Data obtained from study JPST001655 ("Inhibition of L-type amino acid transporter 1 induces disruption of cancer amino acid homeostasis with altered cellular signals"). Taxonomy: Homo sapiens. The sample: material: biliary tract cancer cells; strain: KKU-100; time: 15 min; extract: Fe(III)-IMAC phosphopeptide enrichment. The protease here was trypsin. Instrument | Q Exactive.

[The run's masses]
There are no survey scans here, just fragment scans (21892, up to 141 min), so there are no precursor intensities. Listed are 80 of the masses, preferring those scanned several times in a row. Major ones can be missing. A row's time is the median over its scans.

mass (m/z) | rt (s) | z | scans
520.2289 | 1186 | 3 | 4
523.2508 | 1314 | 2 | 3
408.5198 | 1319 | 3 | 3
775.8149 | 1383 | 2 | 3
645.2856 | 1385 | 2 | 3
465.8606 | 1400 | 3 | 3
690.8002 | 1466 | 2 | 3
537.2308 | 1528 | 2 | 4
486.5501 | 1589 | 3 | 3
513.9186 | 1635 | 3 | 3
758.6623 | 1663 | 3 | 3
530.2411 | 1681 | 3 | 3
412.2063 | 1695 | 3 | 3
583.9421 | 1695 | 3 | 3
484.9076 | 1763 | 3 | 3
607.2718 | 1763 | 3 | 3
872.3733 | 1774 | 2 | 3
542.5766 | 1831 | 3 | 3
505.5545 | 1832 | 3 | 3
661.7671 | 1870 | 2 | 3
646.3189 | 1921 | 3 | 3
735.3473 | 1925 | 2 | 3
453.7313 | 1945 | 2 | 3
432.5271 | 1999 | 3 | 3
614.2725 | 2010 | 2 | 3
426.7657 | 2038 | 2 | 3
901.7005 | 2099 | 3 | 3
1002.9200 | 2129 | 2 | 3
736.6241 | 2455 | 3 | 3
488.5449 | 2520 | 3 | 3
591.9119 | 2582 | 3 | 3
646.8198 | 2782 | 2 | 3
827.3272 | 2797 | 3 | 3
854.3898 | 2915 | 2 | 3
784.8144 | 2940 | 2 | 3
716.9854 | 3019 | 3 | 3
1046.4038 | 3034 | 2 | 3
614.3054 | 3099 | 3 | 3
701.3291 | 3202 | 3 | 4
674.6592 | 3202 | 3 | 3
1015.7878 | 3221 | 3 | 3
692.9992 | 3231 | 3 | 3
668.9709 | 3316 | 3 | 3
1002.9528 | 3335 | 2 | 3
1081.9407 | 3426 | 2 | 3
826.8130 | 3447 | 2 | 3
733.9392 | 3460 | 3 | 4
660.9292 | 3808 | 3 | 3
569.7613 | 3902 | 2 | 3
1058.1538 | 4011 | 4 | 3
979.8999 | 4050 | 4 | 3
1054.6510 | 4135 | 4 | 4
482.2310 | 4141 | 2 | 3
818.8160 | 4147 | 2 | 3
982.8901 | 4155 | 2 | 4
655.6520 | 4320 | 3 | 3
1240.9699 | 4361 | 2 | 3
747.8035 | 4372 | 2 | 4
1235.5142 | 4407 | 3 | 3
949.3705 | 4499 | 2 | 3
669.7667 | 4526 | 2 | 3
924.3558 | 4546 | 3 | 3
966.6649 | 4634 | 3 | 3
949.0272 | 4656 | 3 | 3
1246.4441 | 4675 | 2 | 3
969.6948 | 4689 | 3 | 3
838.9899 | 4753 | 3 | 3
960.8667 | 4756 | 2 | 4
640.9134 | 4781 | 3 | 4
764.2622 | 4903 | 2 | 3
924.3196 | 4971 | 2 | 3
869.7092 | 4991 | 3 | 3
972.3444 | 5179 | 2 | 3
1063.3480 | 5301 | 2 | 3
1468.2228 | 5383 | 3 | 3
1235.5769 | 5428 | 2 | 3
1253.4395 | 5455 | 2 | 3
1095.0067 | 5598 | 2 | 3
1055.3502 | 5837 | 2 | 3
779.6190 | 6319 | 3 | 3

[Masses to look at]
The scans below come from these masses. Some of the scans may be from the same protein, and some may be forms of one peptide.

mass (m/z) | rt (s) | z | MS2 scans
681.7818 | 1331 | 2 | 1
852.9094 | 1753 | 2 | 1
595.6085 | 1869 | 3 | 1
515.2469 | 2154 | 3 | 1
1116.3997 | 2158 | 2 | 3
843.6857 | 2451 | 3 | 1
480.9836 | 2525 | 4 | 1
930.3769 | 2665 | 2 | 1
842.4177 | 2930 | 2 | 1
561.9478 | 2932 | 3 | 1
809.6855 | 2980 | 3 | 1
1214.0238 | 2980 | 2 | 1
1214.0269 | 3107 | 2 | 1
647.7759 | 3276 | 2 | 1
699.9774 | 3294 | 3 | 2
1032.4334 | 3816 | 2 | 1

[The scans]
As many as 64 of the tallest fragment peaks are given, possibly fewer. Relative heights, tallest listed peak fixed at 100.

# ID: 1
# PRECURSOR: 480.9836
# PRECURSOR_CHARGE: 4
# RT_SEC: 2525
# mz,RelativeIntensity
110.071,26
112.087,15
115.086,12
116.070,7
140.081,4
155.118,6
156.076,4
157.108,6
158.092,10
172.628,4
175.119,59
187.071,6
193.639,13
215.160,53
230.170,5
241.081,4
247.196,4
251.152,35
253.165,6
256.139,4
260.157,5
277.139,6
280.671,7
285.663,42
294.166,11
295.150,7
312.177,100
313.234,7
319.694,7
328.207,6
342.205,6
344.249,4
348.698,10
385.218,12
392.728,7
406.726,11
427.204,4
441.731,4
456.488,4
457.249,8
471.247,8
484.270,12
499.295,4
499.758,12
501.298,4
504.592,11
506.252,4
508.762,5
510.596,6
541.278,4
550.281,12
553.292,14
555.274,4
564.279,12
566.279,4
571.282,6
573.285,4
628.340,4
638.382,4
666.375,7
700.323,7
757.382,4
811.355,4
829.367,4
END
Peaks accounted for: 312.177 y_2, 175.119 y_1, 285.663 b_3-98^2, 251.152 b_2^2, 110.071 immonium H, 112.087 immonium R-17, 193.639 b_1^2, 385.218 internal-LRD, 564.279 b_8-98^2, 499.758 b_7-98^2, 484.270 b_2-17, 406.726 b_5-98^2, 294.166 y_2-18, 348.698 y_5^2, 158.092 y_1-17, 471.247 b_6-98^2, 295.150 y_2-17, 187.071 internal-EG, 157.108 y_1-18, 342.205 b_4-98^2, 230.170 tag ion, 506.252 y_8^2, 427.204 y_3, 441.731 y_7^2, 566.279 y_4-17, 501.298 b_2, 456.488 precursor-98^4
Candidate peptides:
1) [TMT6plex]-RDS[Phospho]LEEGELRDHR [confident, 99%]
From: Cyclin-dependent kinase 11B (CDK11B, P21127)

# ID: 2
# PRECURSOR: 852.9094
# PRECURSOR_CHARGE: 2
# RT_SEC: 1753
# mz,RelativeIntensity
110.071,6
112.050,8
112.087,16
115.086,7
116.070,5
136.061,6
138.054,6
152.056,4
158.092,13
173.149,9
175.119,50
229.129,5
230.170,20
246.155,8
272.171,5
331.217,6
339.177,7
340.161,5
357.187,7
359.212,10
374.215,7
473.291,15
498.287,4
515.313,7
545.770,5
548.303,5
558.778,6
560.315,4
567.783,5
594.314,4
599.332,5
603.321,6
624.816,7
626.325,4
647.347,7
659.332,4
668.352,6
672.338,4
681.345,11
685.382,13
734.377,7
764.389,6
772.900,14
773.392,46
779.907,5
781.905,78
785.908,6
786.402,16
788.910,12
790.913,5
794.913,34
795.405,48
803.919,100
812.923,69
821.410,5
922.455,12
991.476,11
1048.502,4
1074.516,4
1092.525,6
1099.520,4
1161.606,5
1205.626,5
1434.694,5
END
Peaks accounted for: 803.919 precursor-98^2, 175.119 y_1, 230.170 tag ion, 112.087 immonium R-17, 685.382 b_4-98, 158.092 y_1-17, 922.455 y_9, 991.476 y_10-98, 681.345 b_11-98^2, 359.212 b_1, 246.155 y_2, 624.816 y_12-98^2, 647.347 y_6, 734.377 y_7, 357.187 y_3-17, 515.313 b_2, 374.215 y_3, 1092.525 y_11-98, 331.217 a_1, 821.410 y_8, 229.129 y_2-17, 567.783 b_9-98^2, 599.332 b_3-17, 498.287 b_2-17, 560.315 y_5
Candidate peptides:
1) [TMT6plex]-ERTS[Phospho]TSSSSVQAR [probable, 95%]
From: Apoptotic chromatin condensation inducer in the nucleus (ACIN1, Q9UKV3)

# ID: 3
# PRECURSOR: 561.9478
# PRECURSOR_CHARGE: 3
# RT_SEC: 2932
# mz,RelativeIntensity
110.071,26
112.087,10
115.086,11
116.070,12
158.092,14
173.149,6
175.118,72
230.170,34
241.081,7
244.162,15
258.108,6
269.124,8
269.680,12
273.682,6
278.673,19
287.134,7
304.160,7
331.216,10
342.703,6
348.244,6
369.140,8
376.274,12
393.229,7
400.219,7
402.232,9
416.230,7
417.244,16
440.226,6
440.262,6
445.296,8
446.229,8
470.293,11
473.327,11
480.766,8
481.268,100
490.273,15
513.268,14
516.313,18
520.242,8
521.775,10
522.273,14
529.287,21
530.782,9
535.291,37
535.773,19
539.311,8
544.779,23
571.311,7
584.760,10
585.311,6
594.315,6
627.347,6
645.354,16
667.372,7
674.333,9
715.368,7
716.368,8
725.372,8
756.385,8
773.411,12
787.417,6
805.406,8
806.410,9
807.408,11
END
Peaks accounted for: 175.118 y_1, 230.170 tag ion, 529.287 precursor-98^3, 535.773 b_7-98^2, 278.673 b_3-98^2, 516.313 y_4, 645.354 y_5, 417.244 y_3, 244.162 b_2^2, 158.092 y_1-17, 773.411 y_6, 470.293 b_2-17, 584.760 b_7^2, 331.216 b_1, 112.087 immonium R-17, 756.385 y_6-17, 520.242 b_6^2, 304.160 y_2, 287.134 y_2-17, 400.219 y_3-17, 342.703 b_4-98^2, 627.347 y_5-18, 585.311 b_8-98^2
Candidate peptides:
1) [TMT6plex]-TRS[Phospho]QEQEVLER [confident, 99%]
From: Apoptotic chromatin condensation inducer in the nucleus (ACIN1, Q9UKV3)

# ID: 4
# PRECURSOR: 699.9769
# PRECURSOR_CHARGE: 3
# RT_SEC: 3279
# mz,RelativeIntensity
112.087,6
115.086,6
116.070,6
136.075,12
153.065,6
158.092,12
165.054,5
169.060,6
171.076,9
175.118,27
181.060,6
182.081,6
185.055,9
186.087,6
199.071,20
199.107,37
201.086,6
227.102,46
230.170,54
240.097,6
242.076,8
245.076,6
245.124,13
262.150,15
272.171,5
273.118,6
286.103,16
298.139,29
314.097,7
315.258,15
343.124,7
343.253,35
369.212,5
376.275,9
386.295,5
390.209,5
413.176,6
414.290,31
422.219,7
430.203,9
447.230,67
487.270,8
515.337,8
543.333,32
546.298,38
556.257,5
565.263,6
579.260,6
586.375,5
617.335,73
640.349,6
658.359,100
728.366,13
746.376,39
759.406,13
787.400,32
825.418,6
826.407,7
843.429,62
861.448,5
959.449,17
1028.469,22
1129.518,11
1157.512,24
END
Peaks accounted for: 658.359 b_4, 617.335 y_6, 447.230 y_4, 843.429 y_8, 230.170 tag ion, 227.102 internal-EP, 746.376 y_7, 546.298 y_5, 199.107 internal-EP-28, 343.253 b_1, 787.400 b_5, 543.333 b_3, 414.290 b_2, 298.139 internal-PEA, 175.118 y_1, 1157.512 b_9-98, 1028.469 b_8-98, 959.449 b_7, 315.258 a_1, 262.150 y_2, 245.124 y_2-17, 728.366 y_7-18, 759.406 a_5, 158.092 y_1-17, 430.203 y_4-17, 515.337 a_3, 422.219 y_8^2, 826.407 b_6-18, 186.087 internal-GQ, 640.349 b_4-18, 245.076 internal-ED, 201.086 internal-AE, 825.418 y_8-18, 273.118 internal-GQS, 112.087 immonium R-17, 386.295 a_2, 390.209 y_3
Candidate peptides:
1) [TMT6plex]-LAEDEGDS[Phospho]EPEAVGQSR [confident, 99%]
From: Tyrosine-protein kinase BAZ1B (BAZ1B, Q9UIG0)

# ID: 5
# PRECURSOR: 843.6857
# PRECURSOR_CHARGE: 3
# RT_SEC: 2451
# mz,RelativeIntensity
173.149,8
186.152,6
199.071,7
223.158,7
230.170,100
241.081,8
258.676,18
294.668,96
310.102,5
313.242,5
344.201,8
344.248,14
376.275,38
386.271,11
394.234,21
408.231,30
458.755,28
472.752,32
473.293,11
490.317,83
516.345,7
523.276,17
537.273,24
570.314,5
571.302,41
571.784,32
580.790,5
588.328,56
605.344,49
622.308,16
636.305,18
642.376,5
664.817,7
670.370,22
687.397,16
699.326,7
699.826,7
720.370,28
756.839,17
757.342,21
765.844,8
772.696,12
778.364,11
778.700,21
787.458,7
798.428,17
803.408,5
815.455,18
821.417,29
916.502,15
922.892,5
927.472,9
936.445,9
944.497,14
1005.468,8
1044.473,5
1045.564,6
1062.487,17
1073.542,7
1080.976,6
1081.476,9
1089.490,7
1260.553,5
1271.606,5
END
Peaks accounted for: 230.170 tag ion, 294.668 b_3^2, 490.317 y_2, 588.328 b_3, 605.344 y_3, 571.302 b_3-17, 376.275 y_1, 571.784 b_8-98^2, 472.752 b_6^2, 408.231 b_5^2, 821.417 y_5, 720.370 y_4, 537.273 b_7^2, 670.370 b_4-17, 815.455 b_5, 636.305 b_9-98^2, 1062.487 y_8-98, 798.428 b_5-17, 687.397 b_4, 916.502 a_6, 944.497 b_6, 386.271 b_1, 473.293 y_2-17, 927.472 b_6-17, 936.445 y_6, 1005.468 y_7-98, 344.201 b_4^2, 787.458 a_5, 1073.542 b_7, 664.817 b_10-98^2, 570.314 b_3-18, 803.408 y_5-18, 1271.606 b_9-98
Candidate peptides:
1) [TMT6plex]-RSDVQEES[Phospho]EGS[Phospho]DTDDNK[TMT6plex] [probable, 95%]
From: Tyrosine-protein kinase BAZ1B (BAZ1B, Q9UIG0)

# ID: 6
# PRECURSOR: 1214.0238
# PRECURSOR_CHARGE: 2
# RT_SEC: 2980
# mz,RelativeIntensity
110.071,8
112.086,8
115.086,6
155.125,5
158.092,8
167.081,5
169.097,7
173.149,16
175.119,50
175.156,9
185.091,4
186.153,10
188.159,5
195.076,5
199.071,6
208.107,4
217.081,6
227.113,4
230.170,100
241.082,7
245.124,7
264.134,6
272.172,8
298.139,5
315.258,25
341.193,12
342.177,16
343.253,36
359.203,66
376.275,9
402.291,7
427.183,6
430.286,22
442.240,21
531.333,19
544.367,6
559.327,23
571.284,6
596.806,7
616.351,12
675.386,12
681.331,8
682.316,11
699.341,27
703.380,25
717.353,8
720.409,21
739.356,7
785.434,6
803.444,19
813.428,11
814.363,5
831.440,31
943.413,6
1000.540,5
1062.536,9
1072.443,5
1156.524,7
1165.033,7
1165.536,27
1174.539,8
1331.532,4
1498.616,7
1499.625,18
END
Peaks accounted for: 230.170 tag ion, 359.203 y_3, 175.119 y_1, 343.253 b_1, 831.440 b_6, 699.341 y_6-98, 703.380 b_5, 315.258 a_1, 559.327 b_3, 430.286 b_2, 442.240 y_4-98, 531.333 a_3, 803.444 a_6, 342.177 y_3-17, 341.193 y_3-18, 675.386 a_5, 616.351 b_4, 813.428 b_6-18, 112.086 immonium R-17, 158.092 y_1-17, 245.124 y_2-17, 169.097 internal-PA, 1165.033 precursor-98^2, 402.291 a_2, 1498.616 y_13-98, 427.183 internal-PAEE, 943.413 y_8-98, 217.081 internal-SE, 199.071 internal-SE-18, 571.284 y_5-98, 298.139 internal-PAE, 814.363 y_7-98, 1072.443 y_9-98, 167.081 internal-PS-18, 185.091 internal-PS
Candidate peptides:
1) [TMT6plex]-LSEGSQPAEEEEDQET[Phospho]PSR [confident, 99%]
From: Apoptotic chromatin condensation inducer in the nucleus (ACIN1, Q9UKV3)

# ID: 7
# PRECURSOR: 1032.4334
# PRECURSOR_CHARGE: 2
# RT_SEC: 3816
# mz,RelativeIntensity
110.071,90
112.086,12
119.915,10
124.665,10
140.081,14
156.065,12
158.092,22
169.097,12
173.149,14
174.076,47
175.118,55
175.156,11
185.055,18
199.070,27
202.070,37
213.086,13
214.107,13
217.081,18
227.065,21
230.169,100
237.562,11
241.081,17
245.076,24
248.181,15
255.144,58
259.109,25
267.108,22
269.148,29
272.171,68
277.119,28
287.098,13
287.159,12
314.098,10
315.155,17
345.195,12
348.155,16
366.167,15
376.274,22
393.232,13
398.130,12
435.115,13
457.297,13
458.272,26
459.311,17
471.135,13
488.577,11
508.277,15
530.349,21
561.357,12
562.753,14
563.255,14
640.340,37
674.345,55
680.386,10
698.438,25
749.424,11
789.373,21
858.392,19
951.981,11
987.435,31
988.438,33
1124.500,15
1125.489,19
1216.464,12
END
Peaks accounted for: none made
Candidate peptides: not identified

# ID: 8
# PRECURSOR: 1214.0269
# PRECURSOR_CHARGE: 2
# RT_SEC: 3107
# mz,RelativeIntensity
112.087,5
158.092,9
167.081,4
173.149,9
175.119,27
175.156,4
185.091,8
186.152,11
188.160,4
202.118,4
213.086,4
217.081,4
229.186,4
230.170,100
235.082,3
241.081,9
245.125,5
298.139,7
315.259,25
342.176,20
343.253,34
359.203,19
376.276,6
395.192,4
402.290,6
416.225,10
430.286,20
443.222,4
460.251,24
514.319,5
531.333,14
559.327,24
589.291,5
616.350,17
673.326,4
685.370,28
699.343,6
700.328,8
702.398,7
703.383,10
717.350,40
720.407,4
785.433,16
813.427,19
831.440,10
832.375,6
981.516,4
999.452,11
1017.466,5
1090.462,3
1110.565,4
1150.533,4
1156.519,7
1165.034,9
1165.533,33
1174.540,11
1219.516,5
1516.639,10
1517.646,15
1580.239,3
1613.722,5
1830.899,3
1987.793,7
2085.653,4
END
The same precursor as scan 6, but 2 min later. A modification may sit on another residue here, which would move the fragments between the two sites. The peaks in common include that scan's b_1, b_2, b_3, b_4, y_1 and y_3.
Peaks accounted for: 230.170 tag ion, 717.350 y_6, 343.253 b_1, 685.370 b_5-98, 175.119 y_1, 315.259 a_1, 559.327 b_3, 460.251 y_4, 430.286 b_2, 342.176 y_3-17, 359.203 y_3, 813.427 b_6-98, 616.350 b_4, 1517.646 y_13+i, 531.333 a_3, 1516.639 y_13, 1165.034 precursor-98^2, 158.092 y_1-17, 700.328 y_6-17, 185.091 internal-PS, 298.139 internal-PAE, 402.290 a_2, 699.343 y_6-18, 832.375 y_7, 1219.516 y_10, 112.087 immonium R-17, 245.125 y_2-17, 589.291 y_5, 981.516 b_8-98, 217.081 internal-SE, 443.222 y_4-17, 1110.565 b_9-98, 167.081 internal-PS-18, 1090.462 y_9
Candidate peptides:
1) [TMT6plex]-LSEGS[Phospho]QPAEEEEDQETPSR [confident, 99%]
From: Apoptotic chromatin condensation inducer in the nucleus (ACIN1, Q9UKV3)

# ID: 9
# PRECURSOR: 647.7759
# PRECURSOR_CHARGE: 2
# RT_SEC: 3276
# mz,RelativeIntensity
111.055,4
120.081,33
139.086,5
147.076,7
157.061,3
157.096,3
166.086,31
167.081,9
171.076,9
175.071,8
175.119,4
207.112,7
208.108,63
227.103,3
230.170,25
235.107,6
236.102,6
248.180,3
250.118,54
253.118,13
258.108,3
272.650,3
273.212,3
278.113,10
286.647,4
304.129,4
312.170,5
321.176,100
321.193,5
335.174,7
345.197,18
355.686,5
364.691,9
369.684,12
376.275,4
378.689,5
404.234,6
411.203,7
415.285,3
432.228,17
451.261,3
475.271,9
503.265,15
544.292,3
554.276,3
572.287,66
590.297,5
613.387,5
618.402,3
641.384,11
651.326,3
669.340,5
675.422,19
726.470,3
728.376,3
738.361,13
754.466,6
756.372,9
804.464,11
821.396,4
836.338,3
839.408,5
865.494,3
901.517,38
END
Peaks accounted for: 572.287 b_4-98, 120.081 immonium F, 166.086 y_1, 230.170 tag ion, 345.197 b_1, 432.228 b_2, 503.265 b_3, 253.118 y_2, 756.372 b_6-98, 475.271 a_3, 404.234 a_2, 235.107 y_2-18, 669.340 b_5-98, 836.338 b_6-18
Candidate peptides:
1) [TMT6plex]-DSAS[Phospho]PSTSSF [probable, 95%]
From: Cullin-4B (CUL4B, Q13620)

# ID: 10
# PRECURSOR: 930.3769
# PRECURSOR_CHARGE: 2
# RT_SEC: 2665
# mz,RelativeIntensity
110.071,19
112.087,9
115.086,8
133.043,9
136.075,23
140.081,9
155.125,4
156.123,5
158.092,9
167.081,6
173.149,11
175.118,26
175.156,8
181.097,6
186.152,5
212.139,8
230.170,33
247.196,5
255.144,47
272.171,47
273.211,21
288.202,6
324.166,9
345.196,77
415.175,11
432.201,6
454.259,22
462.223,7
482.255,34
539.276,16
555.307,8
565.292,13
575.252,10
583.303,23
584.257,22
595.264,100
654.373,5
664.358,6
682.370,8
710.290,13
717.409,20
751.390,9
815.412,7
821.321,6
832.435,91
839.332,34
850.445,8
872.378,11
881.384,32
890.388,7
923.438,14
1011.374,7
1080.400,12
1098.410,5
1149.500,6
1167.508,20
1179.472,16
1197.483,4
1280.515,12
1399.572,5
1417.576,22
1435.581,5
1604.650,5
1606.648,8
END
Peaks accounted for: 595.264 y_4, 345.196 b_1, 272.171 y_2, 255.144 y_2-17, 482.255 b_2, 839.332 y_6, 230.170 tag ion, 881.384 precursor-98^2, 175.118 y_1, 583.303 b_3, 136.075 immonium Y, 1417.576 y_12-98, 454.259 a_2, 584.257 b_9-98^2, 1167.508 b_9-98, 110.071 immonium H, 1179.472 y_10-98, 923.438 b_7-98, 710.290 y_5, 565.292 b_3-18, 1280.515 y_11-98, 1080.400 y_9-98, 415.175 y_3-17, 112.087 immonium R-17, 133.043 immonium C(cam), 158.092 y_1-17, 751.390 b_5-98, 555.307 a_3, 682.370 b_4, 1011.374 y_8, 462.223 b_7-98^2, 432.201 y_3, 821.321 y_6-18, 664.358 b_4-18, 654.373 a_4
Candidate peptides:
1) [TMT6plex]-DHTVS[Phospho]GDEDYC[Carbamidomethyl]PR [confident, 98%]
From: Tyrosine-protein kinase BAZ1B (BAZ1B, Q9UIG0)

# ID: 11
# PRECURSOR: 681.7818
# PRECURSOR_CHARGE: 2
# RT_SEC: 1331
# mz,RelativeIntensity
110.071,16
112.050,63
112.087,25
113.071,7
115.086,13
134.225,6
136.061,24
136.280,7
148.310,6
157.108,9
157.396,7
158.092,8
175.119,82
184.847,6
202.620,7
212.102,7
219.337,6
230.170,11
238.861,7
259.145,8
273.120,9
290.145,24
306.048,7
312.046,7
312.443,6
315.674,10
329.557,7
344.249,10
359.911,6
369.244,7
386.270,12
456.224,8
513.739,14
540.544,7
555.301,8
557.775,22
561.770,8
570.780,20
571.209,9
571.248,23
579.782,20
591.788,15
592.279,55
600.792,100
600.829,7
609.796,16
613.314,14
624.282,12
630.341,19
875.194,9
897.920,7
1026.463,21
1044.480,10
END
Peaks accounted for: 175.119 y_1, 112.087 immonium R-17, 290.145 y_2, 630.341 b_3, 613.314 b_3-17, 386.270 b_1, 230.170 tag ion, 157.108 y_1-18, 273.120 y_2-17, 158.092 y_1-17
Candidate peptides:
1) [TMT6plex]-REDS[Phospho]M[Oxidation]EDR [confident, 99%]
From: Cyclin-dependent kinase 11B (CDK11B, P21127) (or a close relative)

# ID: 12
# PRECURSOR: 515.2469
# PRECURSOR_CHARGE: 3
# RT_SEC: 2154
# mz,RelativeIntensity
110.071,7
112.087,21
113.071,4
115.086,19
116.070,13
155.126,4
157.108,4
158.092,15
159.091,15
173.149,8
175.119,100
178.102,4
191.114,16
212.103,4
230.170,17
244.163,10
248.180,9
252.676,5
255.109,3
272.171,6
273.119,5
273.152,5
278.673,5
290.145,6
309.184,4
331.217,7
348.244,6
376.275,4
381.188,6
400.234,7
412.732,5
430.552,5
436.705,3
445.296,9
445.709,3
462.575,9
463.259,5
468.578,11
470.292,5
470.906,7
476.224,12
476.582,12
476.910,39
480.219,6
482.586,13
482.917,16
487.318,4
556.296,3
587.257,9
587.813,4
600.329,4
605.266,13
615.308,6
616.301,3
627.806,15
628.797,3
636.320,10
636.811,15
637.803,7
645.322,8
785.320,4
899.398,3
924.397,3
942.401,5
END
Peaks accounted for: 175.119 y_1, 112.087 immonium R-17, 230.170 tag ion, 482.917 precursor-98^3+i, 159.091 immonium W, 158.092 y_1-17, 482.586 precursor-98^3, 605.266 y_4, 476.224 y_3, 636.320 b_8-98^2, 244.163 b_2^2, 587.257 y_4-18, 331.217 b_1, 480.219 y_7-98^2, 290.145 y_2, 381.188 y_5^2, 470.292 b_2-17, 273.119 y_2-17, 278.673 b_3-98^2, 157.108 y_1-18, 487.318 b_2, 445.709 y_6^2, 436.705 y_6-18^2
Candidate peptides:
1) [TMT6plex]-TRS[Phospho]EREWDR [confident, 99%]
From: Apoptotic chromatin condensation inducer in the nucleus (ACIN1, Q9UKV3)

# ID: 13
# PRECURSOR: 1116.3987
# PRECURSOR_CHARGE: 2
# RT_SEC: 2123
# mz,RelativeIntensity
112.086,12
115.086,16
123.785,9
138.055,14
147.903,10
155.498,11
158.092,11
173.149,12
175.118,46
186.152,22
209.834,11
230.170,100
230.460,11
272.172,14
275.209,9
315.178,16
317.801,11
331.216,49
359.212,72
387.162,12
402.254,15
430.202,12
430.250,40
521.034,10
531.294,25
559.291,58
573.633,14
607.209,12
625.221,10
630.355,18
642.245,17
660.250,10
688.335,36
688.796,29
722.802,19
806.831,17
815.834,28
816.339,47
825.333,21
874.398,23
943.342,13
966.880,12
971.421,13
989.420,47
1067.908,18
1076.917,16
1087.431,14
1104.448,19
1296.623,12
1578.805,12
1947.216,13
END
Peaks accounted for: none made
Candidate peptides: no confident match

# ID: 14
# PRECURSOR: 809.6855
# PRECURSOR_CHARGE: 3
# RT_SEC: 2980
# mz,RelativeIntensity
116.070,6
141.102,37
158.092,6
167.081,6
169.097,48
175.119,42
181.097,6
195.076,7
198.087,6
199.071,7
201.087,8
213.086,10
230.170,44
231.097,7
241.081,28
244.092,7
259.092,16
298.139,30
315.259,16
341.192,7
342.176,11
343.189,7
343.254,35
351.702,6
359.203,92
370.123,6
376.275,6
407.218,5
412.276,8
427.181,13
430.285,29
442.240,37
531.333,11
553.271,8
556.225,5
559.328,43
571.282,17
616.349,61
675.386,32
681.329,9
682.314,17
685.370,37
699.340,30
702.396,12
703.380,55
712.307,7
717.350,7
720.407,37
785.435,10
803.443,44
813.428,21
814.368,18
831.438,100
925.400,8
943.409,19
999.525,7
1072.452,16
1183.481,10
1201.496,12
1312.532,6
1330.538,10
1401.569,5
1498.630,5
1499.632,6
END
The same neutral mass as scan 6, at another charge and at about the same time. The peaks in common include that scan's b_1, b_2, b_3, b_4, b_5, b_6, y_1 and y_3.
Peaks accounted for: 831.438 b_6, 359.203 y_3, 616.349 b_4, 703.380 b_5, 169.097 internal-PA, 230.170 tag ion, 803.443 a_6, 559.328 b_3, 175.119 y_1, 141.102 internal-PA-28, 442.240 y_4-98, 685.370 b_5-18, 343.254 b_1, 675.386 a_5, 298.139 internal-PAE, 699.340 y_6-98, 430.285 b_2, 241.081 internal-EE-18, 813.428 b_6-18, 943.409 y_8-98, 814.368 y_7-98, 571.282 y_5-98, 1072.452 y_9-98, 259.092 internal-EE, 315.259 a_1, 427.181 internal-PAEE, 1201.496 y_10-98, 531.333 a_3, 342.176 y_3-17, 1330.538 y_11-98, 412.276 b_2-18, 201.087 internal-AE, 244.092 internal-DQ, 231.097 internal-EE-28, 341.192 y_3-18, 999.525 b_8, 158.092 y_1-17, 1499.632 y_13-98+i, 1401.569 y_12-98, 1498.630 y_13-98, 556.225 internal-PAEEE
Candidate peptides:
1) [TMT6plex]-LSEGSQPAEEEEDQET[Phospho]PSR [confident, 99%]
From: Apoptotic chromatin condensation inducer in the nucleus (ACIN1, Q9UKV3)

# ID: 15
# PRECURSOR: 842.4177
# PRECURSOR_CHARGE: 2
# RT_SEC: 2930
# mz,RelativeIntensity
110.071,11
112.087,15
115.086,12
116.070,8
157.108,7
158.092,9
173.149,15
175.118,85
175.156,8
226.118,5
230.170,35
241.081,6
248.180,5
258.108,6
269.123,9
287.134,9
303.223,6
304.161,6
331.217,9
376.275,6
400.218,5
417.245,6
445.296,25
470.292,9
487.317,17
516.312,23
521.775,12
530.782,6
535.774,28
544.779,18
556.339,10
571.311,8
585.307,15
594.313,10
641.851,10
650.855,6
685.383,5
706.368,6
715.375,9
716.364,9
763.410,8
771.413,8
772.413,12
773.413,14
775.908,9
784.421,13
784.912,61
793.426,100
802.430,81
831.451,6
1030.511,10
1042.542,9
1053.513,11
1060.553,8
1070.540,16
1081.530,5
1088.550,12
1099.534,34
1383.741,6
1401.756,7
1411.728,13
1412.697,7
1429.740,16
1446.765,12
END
The same neutral mass as scan 3, at another charge and at about the same time. The peaks in common include scan 3's b_1, y_1, y_2, y_3, y_4 and y_6.
Peaks accounted for: 793.426 precursor-98^2, 175.118 y_1, 230.170 tag ion, 1099.534 y_9-98, 535.774 b_7-98^2, 516.312 y_4, 487.317 b_2, 1070.540 b_7-98, 112.087 immonium R-17, 585.307 b_8-98^2, 773.413 y_6, 1411.728 b_10-98, 1030.511 y_8, 556.339 b_3-98, 641.851 b_9-98^2, 287.134 y_2-17, 331.217 b_1, 158.092 y_1-17, 470.292 b_2-17, 157.108 y_1-18, 258.108 internal-QE, 417.245 y_3, 304.161 y_2, 303.223 a_1, 706.368 b_10-98^2, 400.218 y_3-17
Candidate peptides:
1) [TMT6plex]-TRS[Phospho]QEQEVLER [confident, 99%]
From: Apoptotic chromatin condensation inducer in the nucleus (ACIN1, Q9UKV3)

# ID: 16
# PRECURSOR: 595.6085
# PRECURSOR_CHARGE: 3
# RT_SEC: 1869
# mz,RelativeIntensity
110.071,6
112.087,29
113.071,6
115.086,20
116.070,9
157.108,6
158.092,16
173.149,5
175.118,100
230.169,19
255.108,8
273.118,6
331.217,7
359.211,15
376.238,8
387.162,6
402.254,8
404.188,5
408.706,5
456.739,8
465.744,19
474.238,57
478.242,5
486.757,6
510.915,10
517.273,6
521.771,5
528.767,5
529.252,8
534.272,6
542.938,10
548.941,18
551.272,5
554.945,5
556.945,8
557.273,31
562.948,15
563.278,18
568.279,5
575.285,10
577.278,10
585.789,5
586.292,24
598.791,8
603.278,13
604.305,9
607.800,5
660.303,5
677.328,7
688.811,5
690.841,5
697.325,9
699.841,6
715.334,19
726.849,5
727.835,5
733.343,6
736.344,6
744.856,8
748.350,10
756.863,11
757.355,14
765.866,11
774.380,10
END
Peaks accounted for: 175.118 y_1, 474.238 b_2, 112.087 immonium R-17, 586.292 y_5-98, 715.334 y_6-98, 230.169 tag ion, 563.278 precursor-98^3+i, 158.092 y_1-17, 359.211 b_1, 562.948 precursor-98^3, 603.278 b_3, 756.863 b_11-98^2, 748.350 b_10^2, 575.285 a_3, 331.217 a_1, 517.273 y_4, 157.108 y_1-18, 273.118 y_2-17, 387.162 y_3-17, 486.757 b_6^2, 551.272 b_7^2, 660.303 b_4, 404.188 y_3, 408.706 b_5^2, 585.789 b_8-98^2, 478.242 b_6-17^2
Candidate peptides:
1) [TMT6plex]-EDEGRRES[Phospho]INDR [confident, 99%]
From: Tyrosine-protein kinase BAZ1B (BAZ1B, Q9UIG0)

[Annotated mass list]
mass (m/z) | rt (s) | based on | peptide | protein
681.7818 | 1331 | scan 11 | [TMT6plex]-REDS[Phospho]M[Oxidation]EDR | CDK11B (or a close relative)
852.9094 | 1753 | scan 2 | [TMT6plex]-ERTS[Phospho]TSSSSVQAR | ACIN1
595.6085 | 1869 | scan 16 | [TMT6plex]-EDEGRRES[Phospho]INDR | BAZ1B
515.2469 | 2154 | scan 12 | [TMT6plex]-TRS[Phospho]EREWDR | ACIN1
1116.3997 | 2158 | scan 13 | unlabelled | -
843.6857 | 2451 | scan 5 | [TMT6plex]-RSDVQEES[Phospho]EGS[Phospho]DTDDNK[TMT6plex] | BAZ1B
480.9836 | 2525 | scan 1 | [TMT6plex]-RDS[Phospho]LEEGELRDHR | CDK11B
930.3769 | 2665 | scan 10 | [TMT6plex]-DHTVS[Phospho]GDEDYC[Carbamidomethyl]PR | BAZ1B
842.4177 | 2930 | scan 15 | [TMT6plex]-TRS[Phospho]QEQEVLER | ACIN1
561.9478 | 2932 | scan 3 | [TMT6plex]-TRS[Phospho]QEQEVLER | ACIN1
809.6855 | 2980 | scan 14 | [TMT6plex]-LSEGSQPAEEEEDQET[Phospho]PSR | ACIN1
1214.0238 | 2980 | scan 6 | [TMT6plex]-LSEGSQPAEEEEDQET[Phospho]PSR | ACIN1
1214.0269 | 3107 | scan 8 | [TMT6plex]-LSEGS[Phospho]QPAEEEEDQETPSR | ACIN1
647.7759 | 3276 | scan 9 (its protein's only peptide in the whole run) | [TMT6plex]-DSAS[Phospho]PSTSSF | CUL4B (rests on one peptide)
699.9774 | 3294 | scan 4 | [TMT6plex]-LAEDEGDS[Phospho]EPEAVGQSR | BAZ1B
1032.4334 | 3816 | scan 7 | unlabelled | -

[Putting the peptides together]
- Scans 1 and 11: 2 peptides of Cyclin-dependent kinase 11B (CDK11B, P21127). These scans cover residues 45-57 and 69-76 of its 795 residues. 1 of the peptides could also come from a close relative.
- Scans 2, 3, 6, 8, 12, 14 and 15: 4 peptides of Apoptotic chromatin condensation inducer in the nucleus (ACIN1, Q9UKV3). These scans cover residues 239-257, 326-336, 695-707 and 1159-1167 of its 1341 residues.
- Scans 4, 5, 10 and 16: 4 peptides of Tyrosine-protein kinase BAZ1B (BAZ1B, Q9UIG0). These scans cover residues 182-193, 698-714, 943-955 and 1461-1477 of its 1483 residues.